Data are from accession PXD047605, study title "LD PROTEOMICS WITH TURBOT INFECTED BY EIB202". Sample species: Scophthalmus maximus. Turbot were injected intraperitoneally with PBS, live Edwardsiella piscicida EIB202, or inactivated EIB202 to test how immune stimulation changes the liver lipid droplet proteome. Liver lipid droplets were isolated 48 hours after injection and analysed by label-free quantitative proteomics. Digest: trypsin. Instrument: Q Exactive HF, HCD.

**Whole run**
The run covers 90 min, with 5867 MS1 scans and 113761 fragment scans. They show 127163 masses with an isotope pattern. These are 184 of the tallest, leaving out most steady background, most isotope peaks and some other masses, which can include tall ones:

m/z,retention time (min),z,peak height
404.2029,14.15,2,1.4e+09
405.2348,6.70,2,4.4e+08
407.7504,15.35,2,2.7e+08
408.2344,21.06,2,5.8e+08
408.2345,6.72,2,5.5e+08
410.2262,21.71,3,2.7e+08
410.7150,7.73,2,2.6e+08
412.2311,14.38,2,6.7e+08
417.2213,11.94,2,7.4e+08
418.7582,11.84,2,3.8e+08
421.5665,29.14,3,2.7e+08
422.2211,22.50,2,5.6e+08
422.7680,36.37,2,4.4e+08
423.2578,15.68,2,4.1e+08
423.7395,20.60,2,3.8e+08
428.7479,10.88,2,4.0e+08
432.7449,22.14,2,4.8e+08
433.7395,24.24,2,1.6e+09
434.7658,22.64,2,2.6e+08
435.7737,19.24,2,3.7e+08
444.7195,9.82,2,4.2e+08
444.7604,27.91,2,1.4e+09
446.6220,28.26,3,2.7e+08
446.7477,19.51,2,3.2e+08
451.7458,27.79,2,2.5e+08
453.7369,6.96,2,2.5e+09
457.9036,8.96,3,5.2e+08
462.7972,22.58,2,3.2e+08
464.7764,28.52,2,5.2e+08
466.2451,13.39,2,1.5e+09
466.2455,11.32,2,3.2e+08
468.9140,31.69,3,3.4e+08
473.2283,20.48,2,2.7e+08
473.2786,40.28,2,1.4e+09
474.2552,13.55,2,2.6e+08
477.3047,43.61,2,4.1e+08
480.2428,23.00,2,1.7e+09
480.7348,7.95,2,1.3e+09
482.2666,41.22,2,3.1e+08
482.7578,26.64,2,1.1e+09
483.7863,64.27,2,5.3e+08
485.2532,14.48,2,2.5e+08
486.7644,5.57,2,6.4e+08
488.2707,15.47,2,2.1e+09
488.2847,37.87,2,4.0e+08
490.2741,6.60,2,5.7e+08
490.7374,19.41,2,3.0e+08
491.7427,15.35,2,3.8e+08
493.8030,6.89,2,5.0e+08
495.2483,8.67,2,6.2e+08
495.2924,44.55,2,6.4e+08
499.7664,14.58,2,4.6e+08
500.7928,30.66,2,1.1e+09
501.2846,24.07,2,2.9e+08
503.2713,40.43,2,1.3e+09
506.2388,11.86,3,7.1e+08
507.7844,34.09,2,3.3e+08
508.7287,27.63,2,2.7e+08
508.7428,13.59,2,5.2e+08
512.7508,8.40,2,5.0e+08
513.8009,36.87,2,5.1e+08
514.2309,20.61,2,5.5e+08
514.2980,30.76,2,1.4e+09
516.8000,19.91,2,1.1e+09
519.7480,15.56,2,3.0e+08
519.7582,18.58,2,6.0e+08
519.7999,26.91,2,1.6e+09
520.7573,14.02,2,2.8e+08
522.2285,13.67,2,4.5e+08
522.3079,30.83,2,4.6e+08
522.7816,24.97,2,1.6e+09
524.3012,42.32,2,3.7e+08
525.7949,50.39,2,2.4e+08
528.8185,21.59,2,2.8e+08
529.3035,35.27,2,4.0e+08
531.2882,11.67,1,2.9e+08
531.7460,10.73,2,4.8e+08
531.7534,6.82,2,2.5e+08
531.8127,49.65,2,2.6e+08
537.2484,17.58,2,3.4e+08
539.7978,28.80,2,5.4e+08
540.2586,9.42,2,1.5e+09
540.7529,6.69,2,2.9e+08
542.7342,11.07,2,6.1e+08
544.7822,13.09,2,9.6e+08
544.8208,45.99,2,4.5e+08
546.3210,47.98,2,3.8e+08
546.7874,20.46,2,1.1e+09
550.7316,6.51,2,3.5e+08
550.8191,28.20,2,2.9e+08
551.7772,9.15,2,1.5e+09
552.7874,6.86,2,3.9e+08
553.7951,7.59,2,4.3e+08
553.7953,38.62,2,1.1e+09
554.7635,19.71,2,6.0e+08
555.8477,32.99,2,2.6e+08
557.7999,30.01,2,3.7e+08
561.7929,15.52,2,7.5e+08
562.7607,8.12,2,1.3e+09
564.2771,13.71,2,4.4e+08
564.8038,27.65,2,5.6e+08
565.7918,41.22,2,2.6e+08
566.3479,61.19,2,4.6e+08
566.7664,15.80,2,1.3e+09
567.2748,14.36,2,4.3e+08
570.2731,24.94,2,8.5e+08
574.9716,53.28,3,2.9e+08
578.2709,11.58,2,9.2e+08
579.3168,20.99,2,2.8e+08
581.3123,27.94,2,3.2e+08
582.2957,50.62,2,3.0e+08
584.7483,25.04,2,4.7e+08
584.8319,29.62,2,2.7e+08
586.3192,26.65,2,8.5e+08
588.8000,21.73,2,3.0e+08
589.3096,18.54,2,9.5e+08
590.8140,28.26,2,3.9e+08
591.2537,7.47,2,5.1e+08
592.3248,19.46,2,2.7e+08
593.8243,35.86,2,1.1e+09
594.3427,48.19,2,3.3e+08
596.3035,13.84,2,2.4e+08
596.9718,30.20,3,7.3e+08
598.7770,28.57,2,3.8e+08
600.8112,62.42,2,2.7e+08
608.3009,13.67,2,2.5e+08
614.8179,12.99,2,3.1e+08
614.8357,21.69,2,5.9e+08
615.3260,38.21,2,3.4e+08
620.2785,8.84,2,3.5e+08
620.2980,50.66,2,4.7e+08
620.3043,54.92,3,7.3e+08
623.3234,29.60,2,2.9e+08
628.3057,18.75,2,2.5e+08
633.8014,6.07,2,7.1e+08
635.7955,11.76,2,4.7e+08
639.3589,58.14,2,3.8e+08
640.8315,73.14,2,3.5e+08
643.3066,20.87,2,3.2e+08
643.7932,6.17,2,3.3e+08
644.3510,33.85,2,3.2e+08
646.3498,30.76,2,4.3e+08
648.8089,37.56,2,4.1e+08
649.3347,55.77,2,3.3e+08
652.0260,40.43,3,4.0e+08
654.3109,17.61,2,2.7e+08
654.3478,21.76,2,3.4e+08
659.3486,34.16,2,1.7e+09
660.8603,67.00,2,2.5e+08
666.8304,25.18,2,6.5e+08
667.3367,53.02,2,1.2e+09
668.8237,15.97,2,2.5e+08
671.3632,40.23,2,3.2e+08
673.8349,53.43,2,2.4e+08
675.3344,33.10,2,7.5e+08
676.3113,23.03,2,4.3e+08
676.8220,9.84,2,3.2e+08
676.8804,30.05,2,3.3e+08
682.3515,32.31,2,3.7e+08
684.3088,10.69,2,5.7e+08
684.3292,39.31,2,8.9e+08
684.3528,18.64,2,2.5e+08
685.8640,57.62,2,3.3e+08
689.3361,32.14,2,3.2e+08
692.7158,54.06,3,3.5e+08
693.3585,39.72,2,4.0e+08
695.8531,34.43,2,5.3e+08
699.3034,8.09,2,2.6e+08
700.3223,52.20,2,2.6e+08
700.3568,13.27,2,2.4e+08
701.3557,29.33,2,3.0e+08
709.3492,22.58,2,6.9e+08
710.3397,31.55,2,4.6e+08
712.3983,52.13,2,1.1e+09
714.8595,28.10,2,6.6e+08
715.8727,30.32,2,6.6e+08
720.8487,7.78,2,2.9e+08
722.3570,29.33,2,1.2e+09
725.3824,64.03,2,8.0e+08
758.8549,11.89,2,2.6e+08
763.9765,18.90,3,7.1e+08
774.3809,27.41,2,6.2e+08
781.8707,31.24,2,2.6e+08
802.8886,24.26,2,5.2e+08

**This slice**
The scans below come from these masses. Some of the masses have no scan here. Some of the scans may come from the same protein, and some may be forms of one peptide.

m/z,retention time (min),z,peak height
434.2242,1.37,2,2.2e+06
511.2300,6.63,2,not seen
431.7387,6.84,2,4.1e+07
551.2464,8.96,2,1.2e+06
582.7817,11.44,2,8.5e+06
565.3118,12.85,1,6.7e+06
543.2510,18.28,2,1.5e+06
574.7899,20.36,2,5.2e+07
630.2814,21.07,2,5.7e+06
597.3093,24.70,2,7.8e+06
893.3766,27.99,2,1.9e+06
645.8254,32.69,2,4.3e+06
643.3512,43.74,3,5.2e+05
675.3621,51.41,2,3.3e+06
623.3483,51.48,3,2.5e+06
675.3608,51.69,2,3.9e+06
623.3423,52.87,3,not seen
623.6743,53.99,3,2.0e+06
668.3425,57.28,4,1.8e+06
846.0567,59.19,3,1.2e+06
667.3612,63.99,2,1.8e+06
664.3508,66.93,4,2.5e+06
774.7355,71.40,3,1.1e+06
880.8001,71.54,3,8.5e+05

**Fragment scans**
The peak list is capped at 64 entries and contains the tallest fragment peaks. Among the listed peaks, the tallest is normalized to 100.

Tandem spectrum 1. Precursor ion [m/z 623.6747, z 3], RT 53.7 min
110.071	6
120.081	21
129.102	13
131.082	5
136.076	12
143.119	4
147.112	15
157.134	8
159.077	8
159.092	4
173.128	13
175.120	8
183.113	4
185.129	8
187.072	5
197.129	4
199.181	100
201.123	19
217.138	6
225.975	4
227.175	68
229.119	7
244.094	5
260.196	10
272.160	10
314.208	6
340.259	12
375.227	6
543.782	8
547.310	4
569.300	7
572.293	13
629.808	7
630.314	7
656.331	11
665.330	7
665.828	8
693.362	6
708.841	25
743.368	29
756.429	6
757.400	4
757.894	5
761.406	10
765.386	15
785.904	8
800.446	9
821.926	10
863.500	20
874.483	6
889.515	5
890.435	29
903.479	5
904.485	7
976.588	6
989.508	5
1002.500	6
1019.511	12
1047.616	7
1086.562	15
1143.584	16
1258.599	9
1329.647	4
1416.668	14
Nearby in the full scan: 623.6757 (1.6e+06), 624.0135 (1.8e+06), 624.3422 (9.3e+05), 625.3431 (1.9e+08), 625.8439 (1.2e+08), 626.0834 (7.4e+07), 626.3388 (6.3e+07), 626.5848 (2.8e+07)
Assignments: 110.071 = H immonium, 120.081 = F immonium, 129.102 = y1-H2O, 131.082 = internal SA-CO, 147.112 = y1, 159.077 = internal SA, 173.128 = internal IS-CO, 183.113 = internal IS-H2O, 187.072 = internal AN(+0.98), 197.129 = internal PV, 199.181 = a2, 201.123 = internal IS, 227.175 = b2, 229.119 = internal DL, 244.094 = internal AN(+0.98)G, 260.196 = y2, 272.160 = internal ISA, 314.208 = internal IIS, 340.259 = b3, 375.227 = y3, 543.782 = y10(2+), 569.300 = y5, 572.293 = y11(2+), 629.808 = y12(2+), 630.314 = y12(2+) iso1, 656.331 = y6, 665.330 = y13(2+), 665.828 = y13(2+) iso1, 708.841 = y14(2+), 743.368 = y7, 765.386 = y15(2+), 821.926 = y16(2+), 863.500 = b9-NH3, 890.435 = y8, 989.508 = y9, 1086.562 = y10, 1143.584 = y11, 1258.599 = y12, 1329.647 = y13, 1416.668 = y14
Proposed sequence: LIIISAN(+0.98)GPVFSSGHDLK [high, 99%]
From: Enoyl-CoA hydratase domain-containing protein 3, mitochondrial (F2P81_018927, A0A2U9B3F3)

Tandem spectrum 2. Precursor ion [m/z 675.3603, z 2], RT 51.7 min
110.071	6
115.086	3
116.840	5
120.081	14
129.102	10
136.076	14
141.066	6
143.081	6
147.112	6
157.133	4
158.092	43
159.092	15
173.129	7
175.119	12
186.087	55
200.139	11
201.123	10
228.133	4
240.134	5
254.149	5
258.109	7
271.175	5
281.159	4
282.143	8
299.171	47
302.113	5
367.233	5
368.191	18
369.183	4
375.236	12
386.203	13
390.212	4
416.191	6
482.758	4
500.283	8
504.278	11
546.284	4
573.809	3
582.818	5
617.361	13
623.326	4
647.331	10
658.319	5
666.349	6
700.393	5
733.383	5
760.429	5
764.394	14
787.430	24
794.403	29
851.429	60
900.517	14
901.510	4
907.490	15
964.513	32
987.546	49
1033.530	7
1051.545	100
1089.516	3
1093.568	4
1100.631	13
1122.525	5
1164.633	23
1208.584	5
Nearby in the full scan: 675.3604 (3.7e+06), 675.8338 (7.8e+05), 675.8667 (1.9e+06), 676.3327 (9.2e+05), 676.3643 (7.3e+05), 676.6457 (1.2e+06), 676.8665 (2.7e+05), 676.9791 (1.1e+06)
Assignments: 158.092 = a2, 173.129 = internal LS-CO, 175.119 = y1, 186.087 = b2, 201.123 = internal LS, 271.175 = a3, 281.159 = b3-H2O, 282.143 = b3-NH3, 299.171 = b3, 368.191 = b4-H2O, 375.236 = y3, 386.203 = b4, 482.758 = y8(2+), 504.278 = y4, 573.809 = y10-H2O(2+), 582.818 = y10(2+), 617.361 = y5, 666.349 = prec-H2O(2+), 764.394 = y6, 787.430 = y7-CH4SO, 851.429 = y7, 900.517 = y8-CH4SO, 964.513 = y8, 987.546 = y9-CH4SO, 1033.530 = y9-H2O, 1051.545 = y9, 1100.631 = y10-CH4SO, 1164.633 = y10
Proposed sequence: NALSLSM(+15.99)LESLR [high, 99%]
From: Enoyl-CoA hydratase domain-containing protein 3, mitochondrial (F2P81_018927, A0A2U9B3F3)
Looks chimeric with: AADWLFTADVNK (2+), giving 143.081 = b2, 147.112 = y1, 258.109 = b3, 546.284 = y5, 647.331 = y6, 794.403 = y7, 907.490 = y8, 1093.568 = y9

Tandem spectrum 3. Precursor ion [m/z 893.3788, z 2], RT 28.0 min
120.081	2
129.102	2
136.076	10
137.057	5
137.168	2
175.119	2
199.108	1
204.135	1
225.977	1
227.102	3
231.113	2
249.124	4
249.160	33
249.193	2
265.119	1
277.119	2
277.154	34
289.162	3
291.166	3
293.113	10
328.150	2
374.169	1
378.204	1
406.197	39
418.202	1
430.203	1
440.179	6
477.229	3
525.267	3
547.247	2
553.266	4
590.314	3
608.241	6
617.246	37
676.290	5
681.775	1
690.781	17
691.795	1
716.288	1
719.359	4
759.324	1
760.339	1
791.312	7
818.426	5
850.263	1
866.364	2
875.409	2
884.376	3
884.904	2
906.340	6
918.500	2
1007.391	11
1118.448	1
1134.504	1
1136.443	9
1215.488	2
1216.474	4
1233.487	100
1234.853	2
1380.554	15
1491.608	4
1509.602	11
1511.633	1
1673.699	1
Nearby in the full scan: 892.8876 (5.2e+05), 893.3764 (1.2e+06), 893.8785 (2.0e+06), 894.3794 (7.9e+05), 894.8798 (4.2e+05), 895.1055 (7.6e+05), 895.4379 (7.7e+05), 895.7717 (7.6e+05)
Assignments: 120.081 = F immonium, 136.076 = Y immonium, 175.119 = y1, 199.108 = internal PE-CO, 227.102 = internal PE, 249.124 = internal EF-CO, 249.160 = a2, 265.119 = internal YE-CO, 277.119 = internal EF, 277.154 = b2, 289.162 = y2, 293.113 = internal YE, 328.150 = internal PET, 374.169 = internal EFP, 378.204 = a3, 406.197 = b3, 418.202 = y3, 440.179 = internal YEF, 525.267 = a4, 547.247 = y4, 553.266 = b4, 608.241 = y10-H2O(2+), 617.246 = y10(2+), 676.290 = y5, 681.775 = y11-H2O(2+), 690.781 = y11(2+), 791.312 = y6, 884.376 = prec-H2O(2+), 906.340 = y7, 1007.391 = y8, 1136.443 = y9, 1233.487 = y10, 1380.554 = y11, 1509.602 = y12
Proposed sequence: IYEFPETDDEEENR [high, 99%]
From: Septin-7 (F2P81_016491, A0A6A4S9R7)

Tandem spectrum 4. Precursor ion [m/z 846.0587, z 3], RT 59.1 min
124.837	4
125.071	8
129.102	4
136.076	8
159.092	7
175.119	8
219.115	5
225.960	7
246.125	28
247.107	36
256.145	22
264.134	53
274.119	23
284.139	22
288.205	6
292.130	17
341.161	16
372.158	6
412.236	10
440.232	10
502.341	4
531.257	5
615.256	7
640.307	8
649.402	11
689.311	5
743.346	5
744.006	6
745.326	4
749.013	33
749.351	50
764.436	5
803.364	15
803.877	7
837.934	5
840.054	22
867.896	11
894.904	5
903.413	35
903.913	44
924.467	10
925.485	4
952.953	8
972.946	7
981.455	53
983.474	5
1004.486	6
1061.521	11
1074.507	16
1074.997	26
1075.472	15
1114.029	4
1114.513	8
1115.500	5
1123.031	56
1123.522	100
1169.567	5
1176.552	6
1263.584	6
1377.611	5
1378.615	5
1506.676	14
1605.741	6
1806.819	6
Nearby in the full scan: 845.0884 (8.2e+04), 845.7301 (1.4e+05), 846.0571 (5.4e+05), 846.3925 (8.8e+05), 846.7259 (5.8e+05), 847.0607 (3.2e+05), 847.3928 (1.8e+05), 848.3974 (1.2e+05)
Assignments: 136.076 = Y immonium, 159.092 = W immonium, 175.119 = y1, 256.145 = internal PW-CO, 264.134 = a2, 274.119 = b2-H2O, 284.139 = internal PW, 288.205 = y2, 292.130 = b2, 341.161 = internal PWG, 372.158 = b3-NH3, 440.232 = internal PWGV, 502.341 = y4, 531.257 = y8(2+), 615.256 = b5-NH3, 649.402 = y5, 689.311 = y11(2+), 745.326 = y12-NH3(2+), 764.436 = y6, 803.364 = y13(2+), 840.054 = prec-H2O(3+), 867.896 = y14(2+), 894.904 = y15-NH3(2+), 903.413 = y15(2+), 903.913 = y15(2+) iso1, 924.467 = y7, 952.953 = y16(2+), 972.946 = y17-NH3(2+), 981.455 = y17(2+), 1061.521 = y8, 1074.507 = y18(2+), 1114.029 = y19-H2O(2+), 1114.513 = y19-NH3(2+), 1123.031 = y19(2+), 1176.552 = y9, 1263.584 = y10, 1377.611 = y11, 1378.615 = y11 iso1, 1506.676 = y12, 1605.741 = y13
Proposed sequence: QYPWGVAEVENSDHC(+57.02)DFTILR [high, 99%]
From: Septin-7 (F2P81_016491, A0A6A4S9R7)

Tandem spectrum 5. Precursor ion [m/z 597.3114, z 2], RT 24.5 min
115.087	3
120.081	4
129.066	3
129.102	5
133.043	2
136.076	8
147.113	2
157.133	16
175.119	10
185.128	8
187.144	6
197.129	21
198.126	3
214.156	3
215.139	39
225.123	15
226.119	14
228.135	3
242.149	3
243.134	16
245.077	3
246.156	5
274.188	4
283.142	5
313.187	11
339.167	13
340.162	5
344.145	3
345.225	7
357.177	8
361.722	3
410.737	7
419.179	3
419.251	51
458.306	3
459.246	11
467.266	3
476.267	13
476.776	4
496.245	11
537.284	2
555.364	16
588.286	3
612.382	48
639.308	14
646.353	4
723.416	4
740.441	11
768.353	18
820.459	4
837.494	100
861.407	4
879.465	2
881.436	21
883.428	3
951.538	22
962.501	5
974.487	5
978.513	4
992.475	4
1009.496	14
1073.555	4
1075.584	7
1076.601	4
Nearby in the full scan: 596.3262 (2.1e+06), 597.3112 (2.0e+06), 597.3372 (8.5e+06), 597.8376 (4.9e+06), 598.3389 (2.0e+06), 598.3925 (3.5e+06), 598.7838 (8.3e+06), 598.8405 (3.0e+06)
Assignments: 136.076 = Y immonium, 157.133 = a2, 175.119 = y1, 185.128 = b2, 246.156 = y2, 313.187 = b3, 496.245 = y8-H2O(2+), 639.308 = y5, 768.353 = y6, 881.436 = y7, 992.475 = y8-NH3, 1009.496 = y8
Proposed sequence: AIQLEYTEAR [high, 99%]
From: 26S proteasome non-ATPase regulatory subunit 3 (psmd3, A0A8D3D1R1)
Looks chimeric with: EINPQGPIAVR (2+), giving 243.134 = b2, 274.188 = y2, 345.225 = y3, 357.177 = b3, 458.306 = y4, 555.364 = y5, 612.382 = y6, 740.441 = y7, 837.494 = y8, 951.538 = y9

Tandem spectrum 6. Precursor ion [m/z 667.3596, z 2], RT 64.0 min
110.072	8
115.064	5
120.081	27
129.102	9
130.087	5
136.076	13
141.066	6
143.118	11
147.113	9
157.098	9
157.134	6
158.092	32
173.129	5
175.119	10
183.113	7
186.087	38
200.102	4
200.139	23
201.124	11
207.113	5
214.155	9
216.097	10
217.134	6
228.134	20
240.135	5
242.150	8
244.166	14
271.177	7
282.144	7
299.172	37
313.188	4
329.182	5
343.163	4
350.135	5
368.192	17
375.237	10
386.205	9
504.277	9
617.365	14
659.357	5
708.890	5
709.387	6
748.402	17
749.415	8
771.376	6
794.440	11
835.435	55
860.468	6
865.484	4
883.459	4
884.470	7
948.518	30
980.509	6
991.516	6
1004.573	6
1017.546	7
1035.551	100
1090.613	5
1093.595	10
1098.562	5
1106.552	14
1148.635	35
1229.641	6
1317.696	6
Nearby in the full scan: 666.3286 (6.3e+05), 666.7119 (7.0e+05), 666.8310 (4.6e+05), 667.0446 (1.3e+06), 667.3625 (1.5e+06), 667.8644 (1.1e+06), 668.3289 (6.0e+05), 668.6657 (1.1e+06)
Against scan 2, this peptide measures about 16.00 Da lighter. The peaks in common include that scan's b2, b3, b4, y1, y3, y4 and y5. Moved by the same mass: scan 2's y6 to 748.402, y7 to 835.435, y8 to 948.518, y9 to 1035.551, y10 to 1148.635.
Assignments: 158.092 = a2, 173.129 = internal LS-CO, 175.119 = y1, 183.113 = internal LS-H2O, 186.087 = b2, 201.124 = internal LS, 271.177 = a3, 282.144 = b3-NH3, 299.172 = b3, 368.192 = b4-H2O, 375.237 = y3, 386.205 = b4, 504.277 = y4, 617.365 = y5, 748.402 = y6, 835.435 = y7, 948.518 = y8, 1017.546 = y9-H2O, 1035.551 = y9, 1148.635 = y10
Proposed sequence: NALSLSMLESLR [high, 99%]
From: Enoyl-CoA hydratase domain-containing protein 3, mitochondrial (F2P81_018927, A0A2U9B3F3)

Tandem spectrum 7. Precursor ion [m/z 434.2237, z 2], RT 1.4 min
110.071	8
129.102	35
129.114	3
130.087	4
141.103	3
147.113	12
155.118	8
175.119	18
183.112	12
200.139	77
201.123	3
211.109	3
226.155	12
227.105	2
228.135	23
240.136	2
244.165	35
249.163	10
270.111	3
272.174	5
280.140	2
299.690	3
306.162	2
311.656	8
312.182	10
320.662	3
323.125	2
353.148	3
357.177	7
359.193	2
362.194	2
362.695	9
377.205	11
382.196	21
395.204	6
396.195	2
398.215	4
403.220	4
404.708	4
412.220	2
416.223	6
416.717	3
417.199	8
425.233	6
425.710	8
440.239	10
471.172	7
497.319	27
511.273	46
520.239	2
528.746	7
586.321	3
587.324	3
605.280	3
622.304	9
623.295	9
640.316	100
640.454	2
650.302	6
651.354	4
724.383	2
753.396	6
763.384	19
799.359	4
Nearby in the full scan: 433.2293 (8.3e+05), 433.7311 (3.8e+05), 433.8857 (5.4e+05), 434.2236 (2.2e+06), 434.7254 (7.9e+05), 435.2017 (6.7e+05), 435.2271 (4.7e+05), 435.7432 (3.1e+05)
Assignments: 110.071 = H immonium, 129.114 = R immonium, 175.119 = y1, 200.139 = a2, 211.109 = b2-NH3, 228.135 = b2, 311.656 = y5-H2O(2+), 312.182 = y2, 320.662 = y5(2+), 357.177 = b3, 377.205 = y6(2+), 425.710 = prec-NH3(2+), 440.239 = y3, 511.273 = y4, 622.304 = y5-H2O, 623.295 = y5-NH3, 640.316 = y5, 753.396 = y6
Proposed sequence: NLEAQHR [high, 99%]
From: Septin-7 (F2P81_016491, A0A6A4S9R7)

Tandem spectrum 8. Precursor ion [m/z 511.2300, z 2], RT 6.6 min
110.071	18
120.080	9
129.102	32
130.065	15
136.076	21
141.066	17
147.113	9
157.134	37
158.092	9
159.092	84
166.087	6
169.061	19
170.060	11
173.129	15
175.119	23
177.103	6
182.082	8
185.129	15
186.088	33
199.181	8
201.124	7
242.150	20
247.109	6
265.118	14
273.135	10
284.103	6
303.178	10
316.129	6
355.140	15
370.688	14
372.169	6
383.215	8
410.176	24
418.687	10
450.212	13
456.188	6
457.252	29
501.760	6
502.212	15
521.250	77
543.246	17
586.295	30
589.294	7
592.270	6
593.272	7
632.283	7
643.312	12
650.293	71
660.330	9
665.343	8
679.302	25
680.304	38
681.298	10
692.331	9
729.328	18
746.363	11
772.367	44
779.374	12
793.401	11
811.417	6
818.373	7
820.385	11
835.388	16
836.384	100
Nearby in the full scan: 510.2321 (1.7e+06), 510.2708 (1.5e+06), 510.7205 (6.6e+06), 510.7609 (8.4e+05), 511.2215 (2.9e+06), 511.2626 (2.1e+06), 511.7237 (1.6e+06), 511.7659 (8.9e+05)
Assignments: 158.092 = a2, 159.092 = W immonium, 169.061 = b2-NH3, 175.119 = y1, 186.088 = b2, 303.178 = y2, 316.129 = internal WE, 355.140 = b3-NH3, 372.169 = b3, 410.176 = y6-NH3(2+), 418.687 = y6(2+), 450.212 = y3, 457.252 = y4-CH4SO, 521.250 = y4, 586.295 = y5-CH4SO, 632.283 = y5-H2O, 650.293 = y5
Proposed sequence: ANWEAM(+15.99)QR [high, 99%]
From: Septin-7 (F2P81_016491, A0A6A4S9R7)

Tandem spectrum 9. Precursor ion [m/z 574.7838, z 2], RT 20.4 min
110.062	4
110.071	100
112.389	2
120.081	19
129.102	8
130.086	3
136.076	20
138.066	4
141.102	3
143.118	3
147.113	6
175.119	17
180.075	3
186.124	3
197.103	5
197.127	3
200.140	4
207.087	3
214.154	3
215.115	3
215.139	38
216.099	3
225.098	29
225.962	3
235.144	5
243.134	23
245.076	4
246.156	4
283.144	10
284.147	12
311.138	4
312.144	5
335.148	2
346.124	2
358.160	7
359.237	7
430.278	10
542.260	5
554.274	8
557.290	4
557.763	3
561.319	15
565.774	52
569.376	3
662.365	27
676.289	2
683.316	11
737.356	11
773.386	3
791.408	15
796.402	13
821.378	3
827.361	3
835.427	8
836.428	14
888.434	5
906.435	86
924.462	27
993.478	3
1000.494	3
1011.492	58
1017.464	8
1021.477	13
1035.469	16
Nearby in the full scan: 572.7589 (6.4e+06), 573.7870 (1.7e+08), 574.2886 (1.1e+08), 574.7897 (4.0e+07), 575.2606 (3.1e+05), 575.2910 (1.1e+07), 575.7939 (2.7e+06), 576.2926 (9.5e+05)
Assignments: 175.119 = y1, 215.139 = a2, 243.134 = b2, 245.076 = internal ED, 246.156 = y2, 346.124 = internal DET, 358.160 = b3, 359.237 = y3, 430.278 = y4, 561.319 = y5, 565.774 = prec-H2O(2+), 662.365 = y6, 791.408 = y7, 906.435 = y8, 1017.464 = y9-H2O, 1035.469 = y9
Proposed sequence: LEDETMAIAR [high, 99%]
From: Enoyl-CoA hydratase domain-containing protein 3, mitochondrial (F2P81_018927, A0A2U9B3F3)

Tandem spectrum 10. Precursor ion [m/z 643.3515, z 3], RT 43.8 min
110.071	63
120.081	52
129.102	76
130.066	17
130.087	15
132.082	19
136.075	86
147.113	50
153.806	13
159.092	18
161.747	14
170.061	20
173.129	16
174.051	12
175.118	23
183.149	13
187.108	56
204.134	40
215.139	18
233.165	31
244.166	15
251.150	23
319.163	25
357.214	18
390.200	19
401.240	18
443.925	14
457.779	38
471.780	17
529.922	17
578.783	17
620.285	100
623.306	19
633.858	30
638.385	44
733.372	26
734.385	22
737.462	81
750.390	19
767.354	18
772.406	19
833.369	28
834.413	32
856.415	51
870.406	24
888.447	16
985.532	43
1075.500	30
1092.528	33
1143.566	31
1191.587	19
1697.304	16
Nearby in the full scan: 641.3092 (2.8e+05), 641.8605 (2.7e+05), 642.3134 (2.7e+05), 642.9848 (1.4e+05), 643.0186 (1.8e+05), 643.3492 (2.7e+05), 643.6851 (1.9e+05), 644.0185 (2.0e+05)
Assignments: 129.102 = y1-H2O, 130.087 = y1-NH3, 147.113 = y1, 187.108 = y2-NH3, 204.134 = y2, 319.163 = y3, 357.214 = b3, 390.200 = y4, 620.285 = y6, 638.385 = b6, 733.372 = y7, 737.462 = b7, 834.413 = y8, 1075.500 = y11-NH3, 1092.528 = y11, 1191.587 = y12
Proposed sequence: DKLPLAVVGSNTITEAN(+0.98)GK [high, 99%]
From: Septin-7 (F2P81_016491, A0A6A4S9R7)

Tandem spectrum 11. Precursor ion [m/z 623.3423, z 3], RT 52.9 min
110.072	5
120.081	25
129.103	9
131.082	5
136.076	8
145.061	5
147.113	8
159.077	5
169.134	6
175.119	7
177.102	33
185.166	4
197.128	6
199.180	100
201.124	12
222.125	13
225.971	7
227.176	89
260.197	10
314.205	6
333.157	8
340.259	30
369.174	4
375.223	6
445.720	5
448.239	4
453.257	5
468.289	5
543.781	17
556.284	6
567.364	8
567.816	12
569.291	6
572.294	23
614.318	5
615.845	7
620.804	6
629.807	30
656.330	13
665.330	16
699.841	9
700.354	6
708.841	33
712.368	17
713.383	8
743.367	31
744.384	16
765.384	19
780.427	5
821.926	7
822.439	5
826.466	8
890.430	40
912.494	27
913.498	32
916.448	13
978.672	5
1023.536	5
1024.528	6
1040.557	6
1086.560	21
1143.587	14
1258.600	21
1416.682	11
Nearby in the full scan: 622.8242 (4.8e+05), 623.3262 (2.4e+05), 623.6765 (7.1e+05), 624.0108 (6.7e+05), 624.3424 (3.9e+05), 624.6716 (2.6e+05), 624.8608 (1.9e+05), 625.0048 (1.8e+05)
Against scan 1, this peptide measures about 1.00 Da lighter. Shared peaks include that scan's y3, y6, y7, y8, y10, y10(2+), y11 and y11(2+).
Assignments: 110.072 = H immonium, 120.081 = F immonium, 129.103 = y1-H2O, 131.082 = internal SA-CO, 145.061 = internal SG, 147.113 = y1, 159.077 = internal SA, 169.134 = internal PV-CO, 197.128 = internal PV, 199.180 = a2, 201.124 = internal IS, 227.176 = b2, 260.197 = y2, 314.205 = internal IIS, 340.259 = b3, 375.223 = y3, 445.720 = y8(2+), 543.781 = y10(2+), 572.294 = y11(2+), 620.804 = y12-NH3(2+), 656.330 = y6, 699.841 = y14-NH3(2+), 743.367 = y7, 890.430 = y8, 1086.560 = y10, 1143.587 = y11
Proposed sequence: LIIISANGPVFSSGHDLK [fairly high, 90%]
From: Enoyl-CoA hydratase domain-containing protein 3, mitochondrial (F2P81_018927, A0A2U9B3F3)

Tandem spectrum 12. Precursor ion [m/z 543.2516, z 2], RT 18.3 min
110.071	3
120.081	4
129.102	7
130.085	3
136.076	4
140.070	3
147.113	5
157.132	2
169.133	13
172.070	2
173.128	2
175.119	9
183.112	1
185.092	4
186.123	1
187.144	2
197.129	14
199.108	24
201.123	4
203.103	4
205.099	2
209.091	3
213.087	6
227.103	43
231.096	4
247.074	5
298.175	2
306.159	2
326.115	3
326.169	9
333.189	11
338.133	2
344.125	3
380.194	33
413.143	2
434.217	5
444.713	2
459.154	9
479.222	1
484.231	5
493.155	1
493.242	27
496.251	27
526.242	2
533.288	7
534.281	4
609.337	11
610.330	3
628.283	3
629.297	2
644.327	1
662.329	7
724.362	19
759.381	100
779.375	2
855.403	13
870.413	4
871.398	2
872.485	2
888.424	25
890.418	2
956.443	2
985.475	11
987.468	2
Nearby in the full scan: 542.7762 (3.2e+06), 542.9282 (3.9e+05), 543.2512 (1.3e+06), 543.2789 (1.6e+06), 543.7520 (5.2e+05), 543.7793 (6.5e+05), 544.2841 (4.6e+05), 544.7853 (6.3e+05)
Assignments: 136.076 = Y immonium, 175.119 = y1, 203.103 = a2, 213.087 = b2-H2O, 231.096 = b2, 333.189 = y3, 344.125 = b3-H2O, 459.154 = b4-H2O, 479.222 = y4-NH3, 496.251 = y4, 609.337 = y5, 724.362 = y6, 855.403 = y7, 956.443 = y8
Proposed sequence: ETMDIYGTR [high, 99%]
From: 26S proteasome non-ATPase regulatory subunit 3 (psmd3, A0A8D3D1R1)
Looks chimeric with: VPEPEVQMR (2+), giving 197.129 = b2, 306.159 = y2, 326.169 = b3, 434.217 = y3, 533.288 = y4, 662.329 = y5, 759.381 = y6, 888.424 = y7, 985.475 = y8

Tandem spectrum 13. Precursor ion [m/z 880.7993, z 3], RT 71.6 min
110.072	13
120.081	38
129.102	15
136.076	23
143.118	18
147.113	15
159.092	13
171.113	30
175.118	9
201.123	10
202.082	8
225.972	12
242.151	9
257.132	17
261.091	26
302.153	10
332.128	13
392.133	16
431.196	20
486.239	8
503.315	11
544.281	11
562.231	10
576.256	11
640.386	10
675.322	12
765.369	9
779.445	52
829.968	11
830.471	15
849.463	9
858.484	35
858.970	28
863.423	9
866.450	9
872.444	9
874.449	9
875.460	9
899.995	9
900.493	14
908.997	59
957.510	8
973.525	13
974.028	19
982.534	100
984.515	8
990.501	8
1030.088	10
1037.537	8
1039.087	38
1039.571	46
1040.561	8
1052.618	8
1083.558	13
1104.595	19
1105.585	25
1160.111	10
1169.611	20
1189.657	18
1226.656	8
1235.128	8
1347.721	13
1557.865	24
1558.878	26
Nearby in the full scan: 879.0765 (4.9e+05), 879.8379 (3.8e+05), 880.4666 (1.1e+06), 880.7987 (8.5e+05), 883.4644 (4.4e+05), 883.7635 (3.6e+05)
Assignments: 110.072 = H immonium, 120.081 = F immonium, 129.102 = y1-H2O, 143.118 = a2, 147.113 = y1, 171.113 = b2, 201.123 = internal IS, 261.091 = internal ME, 302.153 = b3, 332.128 = internal AME, 392.133 = internal MEM, 431.196 = b4, 503.315 = y5, 562.231 = b5, 640.386 = y6, 675.322 = b6, 779.445 = y15(2+), 829.968 = y16(2+), 830.471 = y16(2+) iso1, 849.463 = y17-H2O(2+), 858.484 = y17(2+), 874.449 = prec-NH3(3+), 899.995 = y18-H2O(2+), 900.493 = y18-NH3(2+), 908.997 = y18(2+), 973.525 = y19-H2O(2+), 974.028 = y19-NH3(2+), 982.534 = y19(2+), 1030.088 = y20-H2O(2+), 1039.087 = y20(2+), 1052.618 = y10, 1104.595 = y21(2+), 1160.111 = y22-H2O(2+), 1189.657 = y11, 1347.721 = y13, 1557.865 = y15, 1558.878 = y15 iso1
Proposed sequence: VAMEMLFTGTPISAHDALLHGLVSK via the M+2 peak [high, 99%]
From: Enoyl-CoA hydratase domain-containing protein 3, mitochondrial (F2P81_018927, A0A2U9B3F3)

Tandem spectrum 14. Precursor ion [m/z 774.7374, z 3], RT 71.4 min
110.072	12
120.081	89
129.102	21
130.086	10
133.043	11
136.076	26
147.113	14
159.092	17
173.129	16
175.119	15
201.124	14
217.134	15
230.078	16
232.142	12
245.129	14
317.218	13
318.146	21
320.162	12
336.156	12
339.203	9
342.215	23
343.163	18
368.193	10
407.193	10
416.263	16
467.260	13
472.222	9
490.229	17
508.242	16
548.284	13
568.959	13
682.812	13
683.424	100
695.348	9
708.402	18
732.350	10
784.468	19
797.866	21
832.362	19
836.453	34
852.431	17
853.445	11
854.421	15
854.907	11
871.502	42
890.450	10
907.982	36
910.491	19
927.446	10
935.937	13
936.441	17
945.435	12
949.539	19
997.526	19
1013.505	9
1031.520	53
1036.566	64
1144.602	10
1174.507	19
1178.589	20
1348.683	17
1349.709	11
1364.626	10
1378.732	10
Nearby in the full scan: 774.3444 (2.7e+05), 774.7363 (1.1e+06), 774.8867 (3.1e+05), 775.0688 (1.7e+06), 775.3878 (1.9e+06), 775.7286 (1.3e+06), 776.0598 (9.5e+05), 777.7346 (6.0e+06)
Assignments: 120.081 = F immonium, 133.043 = C(cam) immonium, 175.119 = y1, 232.142 = y2, 318.146 = b3-H2O, 320.162 = internal TFA, 336.156 = b3, 339.203 = internal PAVA, 342.215 = y7(2+), 368.193 = internal PGVN, 407.193 = b4, 416.263 = y4, 467.260 = internal PGVNV, 490.229 = b5-H2O, 508.242 = b5, 683.424 = y7, 784.468 = y8, 871.502 = y9, 907.982 = y18(2+), 1013.505 = b11-H2O, 1031.520 = b11, 1144.602 = b12, 1178.589 = y11
Proposed sequence: STFATPGVNVGLFC(+57.02)STPAVAIGR [high, 99%]
From: Enoyl-CoA hydratase domain-containing protein 3, mitochondrial (F2P81_018927, A0A2U9B3F3)

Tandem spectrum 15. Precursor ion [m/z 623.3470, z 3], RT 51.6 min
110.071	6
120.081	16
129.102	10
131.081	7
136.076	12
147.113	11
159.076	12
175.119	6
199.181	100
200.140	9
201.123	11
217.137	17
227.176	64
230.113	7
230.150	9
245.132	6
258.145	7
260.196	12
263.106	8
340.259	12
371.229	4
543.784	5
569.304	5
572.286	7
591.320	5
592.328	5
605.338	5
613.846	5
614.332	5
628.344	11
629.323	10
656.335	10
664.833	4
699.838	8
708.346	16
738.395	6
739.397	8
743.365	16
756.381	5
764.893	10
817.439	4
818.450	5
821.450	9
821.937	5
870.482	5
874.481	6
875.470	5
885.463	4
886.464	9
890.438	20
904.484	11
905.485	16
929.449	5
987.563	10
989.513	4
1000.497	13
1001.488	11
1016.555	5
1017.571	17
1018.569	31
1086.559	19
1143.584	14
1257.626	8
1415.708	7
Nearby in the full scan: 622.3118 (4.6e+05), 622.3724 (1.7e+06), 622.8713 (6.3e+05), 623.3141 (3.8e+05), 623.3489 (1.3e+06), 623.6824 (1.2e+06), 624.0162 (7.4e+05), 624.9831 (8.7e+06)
The same precursor as scan 11. Recurring here: scan 11's y2, y6, y7, y8, y10, y10(2+), y11 and y11(2+).
Assignments: 110.071 = H immonium, 120.081 = F immonium, 129.102 = y1-H2O, 131.081 = internal SA-CO, 147.113 = y1, 159.076 = internal SA, 199.181 = a2, 201.123 = internal IS, 227.176 = b2, 260.196 = y2, 340.259 = b3, 543.784 = y10(2+), 569.304 = y5, 572.286 = y11(2+), 629.323 = y12(2+), 656.335 = y6, 664.833 = y13(2+), 699.838 = y14-NH3(2+), 708.346 = y14(2+), 738.395 = b15-H2O(2+), 743.365 = y7, 756.381 = y15-NH3(2+), 764.893 = y15(2+), 890.438 = y8, 989.513 = y9, 1086.559 = y10, 1143.584 = y11, 1257.626 = y12, 1415.708 = y14
Proposed sequence: LIIISANGPVFSSGHDLK [high, 99%]
From: Enoyl-CoA hydratase domain-containing protein 3, mitochondrial (F2P81_018927, A0A2U9B3F3)

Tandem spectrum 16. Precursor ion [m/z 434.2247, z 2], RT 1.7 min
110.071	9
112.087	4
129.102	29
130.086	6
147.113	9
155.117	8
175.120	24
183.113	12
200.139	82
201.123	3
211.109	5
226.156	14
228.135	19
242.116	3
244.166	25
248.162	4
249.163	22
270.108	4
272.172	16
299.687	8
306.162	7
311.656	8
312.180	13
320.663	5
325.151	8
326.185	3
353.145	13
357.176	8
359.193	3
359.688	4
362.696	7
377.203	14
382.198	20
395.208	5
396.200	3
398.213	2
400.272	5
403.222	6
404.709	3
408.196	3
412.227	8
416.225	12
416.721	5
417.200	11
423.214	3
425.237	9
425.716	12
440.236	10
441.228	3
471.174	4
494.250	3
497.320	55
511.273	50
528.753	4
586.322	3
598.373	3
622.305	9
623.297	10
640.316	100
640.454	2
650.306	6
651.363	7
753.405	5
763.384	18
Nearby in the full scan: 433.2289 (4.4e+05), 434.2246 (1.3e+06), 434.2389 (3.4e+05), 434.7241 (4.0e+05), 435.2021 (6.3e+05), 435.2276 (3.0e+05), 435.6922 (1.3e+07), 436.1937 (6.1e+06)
The same precursor as scan 7 and at about the same time. The peaks in common include scan 7's y1, y2, y3, y4, y5, y5(2+), y6 and y6(2+).
Assignments: 110.071 = H immonium, 112.087 = R-NH3 immonium, 175.120 = y1, 200.139 = a2, 211.109 = b2-NH3, 228.135 = b2, 311.656 = y5-H2O(2+), 312.180 = y2, 320.663 = y5(2+), 357.176 = b3, 377.203 = y6(2+), 423.214 = y3-NH3, 425.716 = prec-NH3(2+), 440.236 = y3, 494.250 = y4-NH3, 511.273 = y4, 622.305 = y5-H2O, 623.297 = y5-NH3, 640.316 = y5, 753.405 = y6
Proposed sequence: NLEAQHR [high, 99%]
From: Septin-7 (F2P81_016491, A0A6A4S9R7)

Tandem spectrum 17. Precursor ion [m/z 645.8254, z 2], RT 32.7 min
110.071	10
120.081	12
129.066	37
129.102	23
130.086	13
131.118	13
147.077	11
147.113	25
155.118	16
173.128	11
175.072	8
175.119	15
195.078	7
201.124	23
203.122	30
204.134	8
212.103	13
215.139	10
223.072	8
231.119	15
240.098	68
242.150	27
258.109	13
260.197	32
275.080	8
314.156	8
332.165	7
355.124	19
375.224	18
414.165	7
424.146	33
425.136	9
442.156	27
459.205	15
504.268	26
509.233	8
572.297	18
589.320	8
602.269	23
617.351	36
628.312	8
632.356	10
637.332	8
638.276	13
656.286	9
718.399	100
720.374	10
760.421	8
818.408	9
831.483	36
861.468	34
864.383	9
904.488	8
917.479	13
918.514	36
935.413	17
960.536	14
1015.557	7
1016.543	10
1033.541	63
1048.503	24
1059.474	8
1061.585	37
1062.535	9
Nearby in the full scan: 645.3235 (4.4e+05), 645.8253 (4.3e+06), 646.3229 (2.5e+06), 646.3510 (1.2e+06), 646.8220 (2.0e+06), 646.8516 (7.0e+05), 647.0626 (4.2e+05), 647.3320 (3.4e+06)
Assignments: 129.102 = y1-H2O, 130.086 = y1-NH3, 147.113 = y1, 173.128 = internal SL-CO, 201.124 = internal SL, 215.139 = internal LT, 240.098 = b2-H2O, 258.109 = b2, 260.197 = y2, 355.124 = b3-H2O, 375.224 = y3, 442.156 = b4-H2O, 459.205 = internal TLED, 504.268 = y4, 572.297 = y10-H2O(2+), 617.351 = y5, 656.286 = b6-H2O, 718.399 = y6, 831.483 = y7, 918.514 = y8, 1033.541 = y9
Proposed sequence: EQDSLTLEDIK [high, 99%]
From: a variant or close relative of 26S proteasome non-ATPase regulatory subunit 3 (psmd3, A0A8D3D1R1)
Looks chimeric with: VMTVTQTLVDGK (2+), giving 204.134 = y2, 332.165 = b3, 760.421 = y7, 861.468 = y8, 960.536 = y9, 1061.585 = y10

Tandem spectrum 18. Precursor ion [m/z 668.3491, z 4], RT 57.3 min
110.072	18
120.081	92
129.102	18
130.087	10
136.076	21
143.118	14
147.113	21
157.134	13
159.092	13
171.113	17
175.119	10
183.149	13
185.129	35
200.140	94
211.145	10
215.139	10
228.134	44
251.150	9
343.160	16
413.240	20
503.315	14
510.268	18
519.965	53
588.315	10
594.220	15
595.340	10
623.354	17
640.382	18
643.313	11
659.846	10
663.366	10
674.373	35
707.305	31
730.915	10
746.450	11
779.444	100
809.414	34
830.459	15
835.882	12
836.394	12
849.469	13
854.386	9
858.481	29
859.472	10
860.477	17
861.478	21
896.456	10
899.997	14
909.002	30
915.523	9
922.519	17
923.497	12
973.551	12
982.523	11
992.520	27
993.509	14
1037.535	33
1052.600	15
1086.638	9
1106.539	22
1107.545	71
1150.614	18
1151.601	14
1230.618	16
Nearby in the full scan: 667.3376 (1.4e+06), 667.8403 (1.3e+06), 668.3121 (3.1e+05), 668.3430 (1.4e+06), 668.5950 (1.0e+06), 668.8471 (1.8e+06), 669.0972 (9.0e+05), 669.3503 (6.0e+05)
Assignments: 110.072 = H immonium, 120.081 = F immonium, 129.102 = y1-H2O, 130.087 = y1-NH3, 143.118 = a2, 147.113 = y1, 157.134 = internal AL-CO, 171.113 = b2, 183.149 = internal PI-CO, 185.129 = internal AL, 211.145 = internal PI, 215.139 = y4-NH3(2+), 251.150 = internal LH, 413.240 = internal DALL, 503.315 = y5, 519.965 = y15(3+), 594.220 = b5, 595.340 = y11(2+), 623.354 = y6-NH3, 640.382 = y6, 643.313 = b6-CH4SO, 674.373 = y13(2+), 707.305 = b6, 730.915 = y14(2+), 779.444 = y15(2+), 849.469 = y17-H2O(2+), 854.386 = b7, 858.481 = y17(2+), 899.997 = y18-H2O(2+), 909.002 = y18(2+), 982.523 = y19(2+), 1052.600 = y10
Proposed sequence: VAM(+15.99)EM(+15.99)LFTGTPISAHDALLHGLVSK [high, 99%]
From: Enoyl-CoA hydratase domain-containing protein 3, mitochondrial (F2P81_018927, A0A2U9B3F3)

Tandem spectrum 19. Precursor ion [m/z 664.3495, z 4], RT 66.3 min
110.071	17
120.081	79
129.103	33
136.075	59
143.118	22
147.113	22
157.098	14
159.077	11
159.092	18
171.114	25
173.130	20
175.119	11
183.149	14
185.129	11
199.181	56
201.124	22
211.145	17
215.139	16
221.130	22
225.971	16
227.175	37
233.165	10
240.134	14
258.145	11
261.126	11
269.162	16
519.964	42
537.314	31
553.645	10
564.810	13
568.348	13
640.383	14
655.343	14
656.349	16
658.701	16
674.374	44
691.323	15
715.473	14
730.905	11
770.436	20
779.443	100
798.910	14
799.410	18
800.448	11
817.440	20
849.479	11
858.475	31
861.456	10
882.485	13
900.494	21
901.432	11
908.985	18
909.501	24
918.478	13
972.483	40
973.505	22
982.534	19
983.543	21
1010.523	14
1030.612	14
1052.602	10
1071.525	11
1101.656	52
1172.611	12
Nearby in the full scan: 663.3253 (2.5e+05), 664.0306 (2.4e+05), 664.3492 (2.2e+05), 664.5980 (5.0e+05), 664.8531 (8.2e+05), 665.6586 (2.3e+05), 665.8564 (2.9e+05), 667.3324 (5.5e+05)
Assignments: 110.071 = H immonium, 120.081 = F immonium, 129.103 = y1-H2O, 143.118 = a2, 147.113 = y1, 171.114 = b2, 215.139 = y4-NH3(2+), 519.964 = y15(3+), 553.645 = y16(3+), 640.383 = y6, 674.374 = y13(2+), 691.323 = b6, 730.905 = y14(2+), 770.436 = y15-H2O(2+), 779.443 = y15(2+), 849.479 = y17-H2O(2+), 858.475 = y17(2+), 900.494 = y18-NH3(2+), 908.985 = y18(2+), 982.534 = y19(2+), 1052.602 = y10
Proposed sequence: VAMEM(+15.99)LFTGTPISAHDALLHGLVSK [low, 45%]; VAM(+15.99)EMLFTGTPISAHDALLHGLVSK [low, 45%]
From: Enoyl-CoA hydratase domain-containing protein 3, mitochondrial (F2P81_018927, A0A2U9B3F3)

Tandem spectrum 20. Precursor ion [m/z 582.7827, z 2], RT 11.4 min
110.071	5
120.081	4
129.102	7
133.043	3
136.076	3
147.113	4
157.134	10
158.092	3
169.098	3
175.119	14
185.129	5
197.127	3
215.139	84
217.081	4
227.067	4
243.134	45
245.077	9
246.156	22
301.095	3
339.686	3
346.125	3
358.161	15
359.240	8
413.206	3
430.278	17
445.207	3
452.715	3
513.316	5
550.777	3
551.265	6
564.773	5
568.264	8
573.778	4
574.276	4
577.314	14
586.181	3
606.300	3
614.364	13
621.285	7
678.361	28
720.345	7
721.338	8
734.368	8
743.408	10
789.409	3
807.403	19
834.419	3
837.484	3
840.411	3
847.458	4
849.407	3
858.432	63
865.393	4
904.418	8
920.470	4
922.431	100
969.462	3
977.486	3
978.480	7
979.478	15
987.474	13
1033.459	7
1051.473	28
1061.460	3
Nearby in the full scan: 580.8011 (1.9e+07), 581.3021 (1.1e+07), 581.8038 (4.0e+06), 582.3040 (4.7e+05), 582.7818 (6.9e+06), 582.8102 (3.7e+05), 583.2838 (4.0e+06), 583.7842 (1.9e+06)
Compared with scan 9, this peptide measures about 16.00 Da heavier. The peaks in common include that scan's b2, b3, y1, y2, y3 and y4. Moved by the same mass: that scan's y5 to 577.314, y6 to 678.361, y7 to 807.403, y8 to 922.431, y9 to 1051.473.
Assignments: 157.134 = internal AI-CO, 158.092 = y1-NH3, 175.119 = y1, 185.129 = internal AI, 215.139 = a2, 217.081 = internal ED-CO, 227.067 = internal ED-H2O, 243.134 = b2, 245.077 = internal ED, 246.156 = y2, 339.686 = y6(2+), 346.125 = internal DET, 358.161 = b3, 359.240 = y3, 430.278 = y4, 452.715 = y8-H2O(2+), 513.316 = y5-CH4SO, 573.778 = prec-H2O(2+), 574.276 = prec-H2O(2+) iso1, 577.314 = y5, 614.364 = y6-CH4SO, 678.361 = y6, 743.408 = y7-CH4SO, 807.403 = y7, 858.432 = y8-CH4SO, 904.418 = y8-H2O, 922.431 = y8, 987.474 = y9-CH4SO, 1033.459 = y9-H2O, 1051.473 = y9
Proposed sequence: LEDETM(+15.99)AIAR [high, 99%]
From: Enoyl-CoA hydratase domain-containing protein 3, mitochondrial (F2P81_018927, A0A2U9B3F3)

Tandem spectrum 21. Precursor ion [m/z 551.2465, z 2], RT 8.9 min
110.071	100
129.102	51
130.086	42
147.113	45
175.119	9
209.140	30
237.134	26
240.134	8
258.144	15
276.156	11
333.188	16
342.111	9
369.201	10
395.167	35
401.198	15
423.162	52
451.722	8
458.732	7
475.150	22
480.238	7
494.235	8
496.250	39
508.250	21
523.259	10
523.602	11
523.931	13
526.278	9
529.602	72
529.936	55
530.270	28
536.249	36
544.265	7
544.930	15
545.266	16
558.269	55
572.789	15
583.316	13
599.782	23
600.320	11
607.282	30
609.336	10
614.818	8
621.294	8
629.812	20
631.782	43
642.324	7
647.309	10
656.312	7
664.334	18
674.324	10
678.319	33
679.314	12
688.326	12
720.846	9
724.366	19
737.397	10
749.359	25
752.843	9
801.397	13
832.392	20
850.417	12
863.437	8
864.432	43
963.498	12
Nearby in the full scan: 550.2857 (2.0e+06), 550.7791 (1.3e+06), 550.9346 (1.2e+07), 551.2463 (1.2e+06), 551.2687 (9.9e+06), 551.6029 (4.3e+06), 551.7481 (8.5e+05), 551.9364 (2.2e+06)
Compared with scan 12, the neutral mass is about 15.99 Da heavier. Shared peaks include scan 12's y1, y3, y4, y5 and y6.
Assignments: 175.119 = y1, 333.188 = y3, 475.150 = b4-H2O, 496.250 = y4, 609.336 = y5, 724.366 = y6
Proposed sequence: ETM(+15.99)DIYGTR [fairly high, 90%]
From: 26S proteasome non-ATPase regulatory subunit 3 (psmd3, A0A8D3D1R1)

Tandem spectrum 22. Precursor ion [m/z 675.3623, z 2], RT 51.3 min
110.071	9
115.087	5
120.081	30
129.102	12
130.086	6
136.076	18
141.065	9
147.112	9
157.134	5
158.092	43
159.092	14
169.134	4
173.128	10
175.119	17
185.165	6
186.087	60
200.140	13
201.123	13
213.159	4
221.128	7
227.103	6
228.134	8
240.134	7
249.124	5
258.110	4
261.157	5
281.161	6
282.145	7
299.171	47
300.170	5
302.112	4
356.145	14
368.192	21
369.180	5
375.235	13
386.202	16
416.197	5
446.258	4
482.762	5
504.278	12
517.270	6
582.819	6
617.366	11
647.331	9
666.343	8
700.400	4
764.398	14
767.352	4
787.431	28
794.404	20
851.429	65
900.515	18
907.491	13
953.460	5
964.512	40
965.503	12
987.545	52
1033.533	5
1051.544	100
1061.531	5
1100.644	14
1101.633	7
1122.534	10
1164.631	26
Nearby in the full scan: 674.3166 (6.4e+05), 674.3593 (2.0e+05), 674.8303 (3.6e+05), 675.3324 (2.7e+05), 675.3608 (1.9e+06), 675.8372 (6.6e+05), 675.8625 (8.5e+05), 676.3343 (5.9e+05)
The same precursor as scan 2 and at about the same time. Shared peaks include scan 2's y5, y6, y7, y8, y8(2+), y9, y10 and y10(2+).
Assignments: 158.092 = a2, 173.128 = internal LS-CO, 175.119 = y1, 186.087 = b2, 201.123 = internal LS, 281.161 = b3-H2O, 282.145 = b3-NH3, 299.171 = b3, 368.192 = b4-H2O, 369.180 = b4-NH3, 375.235 = y3, 386.202 = b4, 482.762 = y8(2+), 504.278 = y4, 517.270 = y9-H2O(2+), 582.819 = y10(2+), 617.366 = y5, 700.400 = y6-CH4SO, 764.398 = y6, 787.431 = y7-CH4SO, 851.429 = y7, 900.515 = y8-CH4SO, 964.512 = y8, 987.545 = y9-CH4SO, 1033.533 = y9-H2O, 1051.544 = y9, 1164.631 = y10
Proposed sequence: NALSLSM(+15.99)LESLR [fairly high, 90%]
From: Enoyl-CoA hydratase domain-containing protein 3, mitochondrial (F2P81_018927, A0A2U9B3F3)

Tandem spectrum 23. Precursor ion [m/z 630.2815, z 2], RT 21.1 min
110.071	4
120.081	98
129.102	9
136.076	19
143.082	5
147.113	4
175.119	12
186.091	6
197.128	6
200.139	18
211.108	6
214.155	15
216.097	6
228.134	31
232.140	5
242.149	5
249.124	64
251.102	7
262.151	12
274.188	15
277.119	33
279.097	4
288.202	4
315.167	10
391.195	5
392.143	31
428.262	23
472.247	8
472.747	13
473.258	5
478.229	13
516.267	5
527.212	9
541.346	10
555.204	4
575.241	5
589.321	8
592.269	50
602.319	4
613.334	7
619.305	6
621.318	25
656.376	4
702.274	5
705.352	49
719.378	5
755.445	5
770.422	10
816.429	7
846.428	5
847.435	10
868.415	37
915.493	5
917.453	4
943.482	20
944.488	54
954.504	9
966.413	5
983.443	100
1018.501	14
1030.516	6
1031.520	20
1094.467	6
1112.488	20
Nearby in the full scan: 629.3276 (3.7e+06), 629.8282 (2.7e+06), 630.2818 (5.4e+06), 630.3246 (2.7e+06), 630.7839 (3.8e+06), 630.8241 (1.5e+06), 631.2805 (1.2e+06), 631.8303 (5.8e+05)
Assignments: 120.081 = F immonium, 136.076 = Y immonium, 175.119 = y1, 249.124 = a2, 251.102 = internal DY-CO, 262.151 = y2, 277.119 = b2, 279.097 = internal DY, 391.195 = y3, 392.143 = b3, 478.229 = y4, 527.212 = a4, 555.204 = b4, 575.241 = y5-NH3, 592.269 = y5, 705.352 = y6, 868.415 = y7, 966.413 = y8-NH3, 983.443 = y8, 1094.467 = y9-H2O, 1112.488 = y9
Proposed sequence: FEDYLNSESR [high, 99%]
From: Septin-7 (F2P81_016491, A0A6A4S9R7)
Looks chimeric with: NLSPGAVETDVR (2+), giving 228.134 = b2, 274.188 = y2, 315.167 = b3, 619.305 = y5, 846.428 = y8, 943.482 = y9, 1030.516 = y10

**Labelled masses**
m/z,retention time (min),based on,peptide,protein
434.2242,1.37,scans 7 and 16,NLEAQHR,Septin-7 (A0A6A4S9R7)
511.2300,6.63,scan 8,ANWEAM(+15.99)QR,Septin-7 (A0A6A4S9R7)
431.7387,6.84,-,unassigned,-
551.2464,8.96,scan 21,ETM(+15.99)DIYGTR,psmd3
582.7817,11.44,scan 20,LEDETM(+15.99)AIAR,"Enoyl-CoA hydratase domain-containing protein 3, mitochondrial (A0A2U9B3F3)"
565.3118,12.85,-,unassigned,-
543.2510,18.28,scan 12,ETMDIYGTR,psmd3
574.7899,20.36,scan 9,LEDETMAIAR,"Enoyl-CoA hydratase domain-containing protein 3, mitochondrial (A0A2U9B3F3)"
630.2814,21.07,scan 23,FEDYLNSESR,Septin-7 (A0A6A4S9R7)
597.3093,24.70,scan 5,AIQLEYTEAR,psmd3
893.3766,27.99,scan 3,IYEFPETDDEEENR,Septin-7 (A0A6A4S9R7)
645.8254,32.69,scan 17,EQDSLTLEDIK,a variant or close relative of psmd3
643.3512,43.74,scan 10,DKLPLAVVGSNTITEAN(+0.98)GK,Septin-7 (A0A6A4S9R7)
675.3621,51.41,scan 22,NALSLSM(+15.99)LESLR,"Enoyl-CoA hydratase domain-containing protein 3, mitochondrial (A0A2U9B3F3)"
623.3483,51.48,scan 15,LIIISANGPVFSSGHDLK,"Enoyl-CoA hydratase domain-containing protein 3, mitochondrial (A0A2U9B3F3)"
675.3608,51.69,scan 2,NALSLSM(+15.99)LESLR,"Enoyl-CoA hydratase domain-containing protein 3, mitochondrial (A0A2U9B3F3)"
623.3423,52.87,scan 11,LIIISANGPVFSSGHDLK,"Enoyl-CoA hydratase domain-containing protein 3, mitochondrial (A0A2U9B3F3)"
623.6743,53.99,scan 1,LIIISAN(+0.98)GPVFSSGHDLK,"Enoyl-CoA hydratase domain-containing protein 3, mitochondrial (A0A2U9B3F3)"
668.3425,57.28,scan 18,VAM(+15.99)EM(+15.99)LFTGTPISAHDALLHGLVSK,"Enoyl-CoA hydratase domain-containing protein 3, mitochondrial (A0A2U9B3F3)"
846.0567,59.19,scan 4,QYPWGVAEVENSDHC(+57.02)DFTILR,Septin-7 (A0A6A4S9R7)
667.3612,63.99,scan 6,NALSLSMLESLR,"Enoyl-CoA hydratase domain-containing protein 3, mitochondrial (A0A2U9B3F3)"
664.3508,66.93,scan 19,VAMEM(+15.99)LFTGTPISAHDALLHGLVSK (site uncertain),"Enoyl-CoA hydratase domain-containing protein 3, mitochondrial (A0A2U9B3F3)"
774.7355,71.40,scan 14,STFATPGVNVGLFC(+57.02)STPAVAIGR,"Enoyl-CoA hydratase domain-containing protein 3, mitochondrial (A0A2U9B3F3)"
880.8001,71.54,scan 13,VAMEMLFTGTPISAHDALLHGLVSK via the M+2 peak,"Enoyl-CoA hydratase domain-containing protein 3, mitochondrial (A0A2U9B3F3)"

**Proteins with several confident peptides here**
- Scans 1, 2, 6, 9, 11, 13, 14, 15, 18, 19, 20 and 22: 5 peptides of Enoyl-CoA hydratase domain-containing protein 3, mitochondrial (F2P81_018927, A0A2U9B3F3). These scans cover residues 61-72, 86-103, 163-185, 191-215 and 222-231 of its 300 residues.
- Scans 3, 4, 7, 8, 10, 16 and 23: 6 peptides of Septin-7 (F2P81_016491, A0A6A4S9R7). These scans cover residues 183-192, 267-280, 287-305, 311-331, 435-441 and 455-462 of its 531 residues.
- Scans 5, 12, 17 and 21: 3 peptides of 26S proteasome non-ATPase regulatory subunit 3 (psmd3, A0A8D3D1R1) or of its close relatives.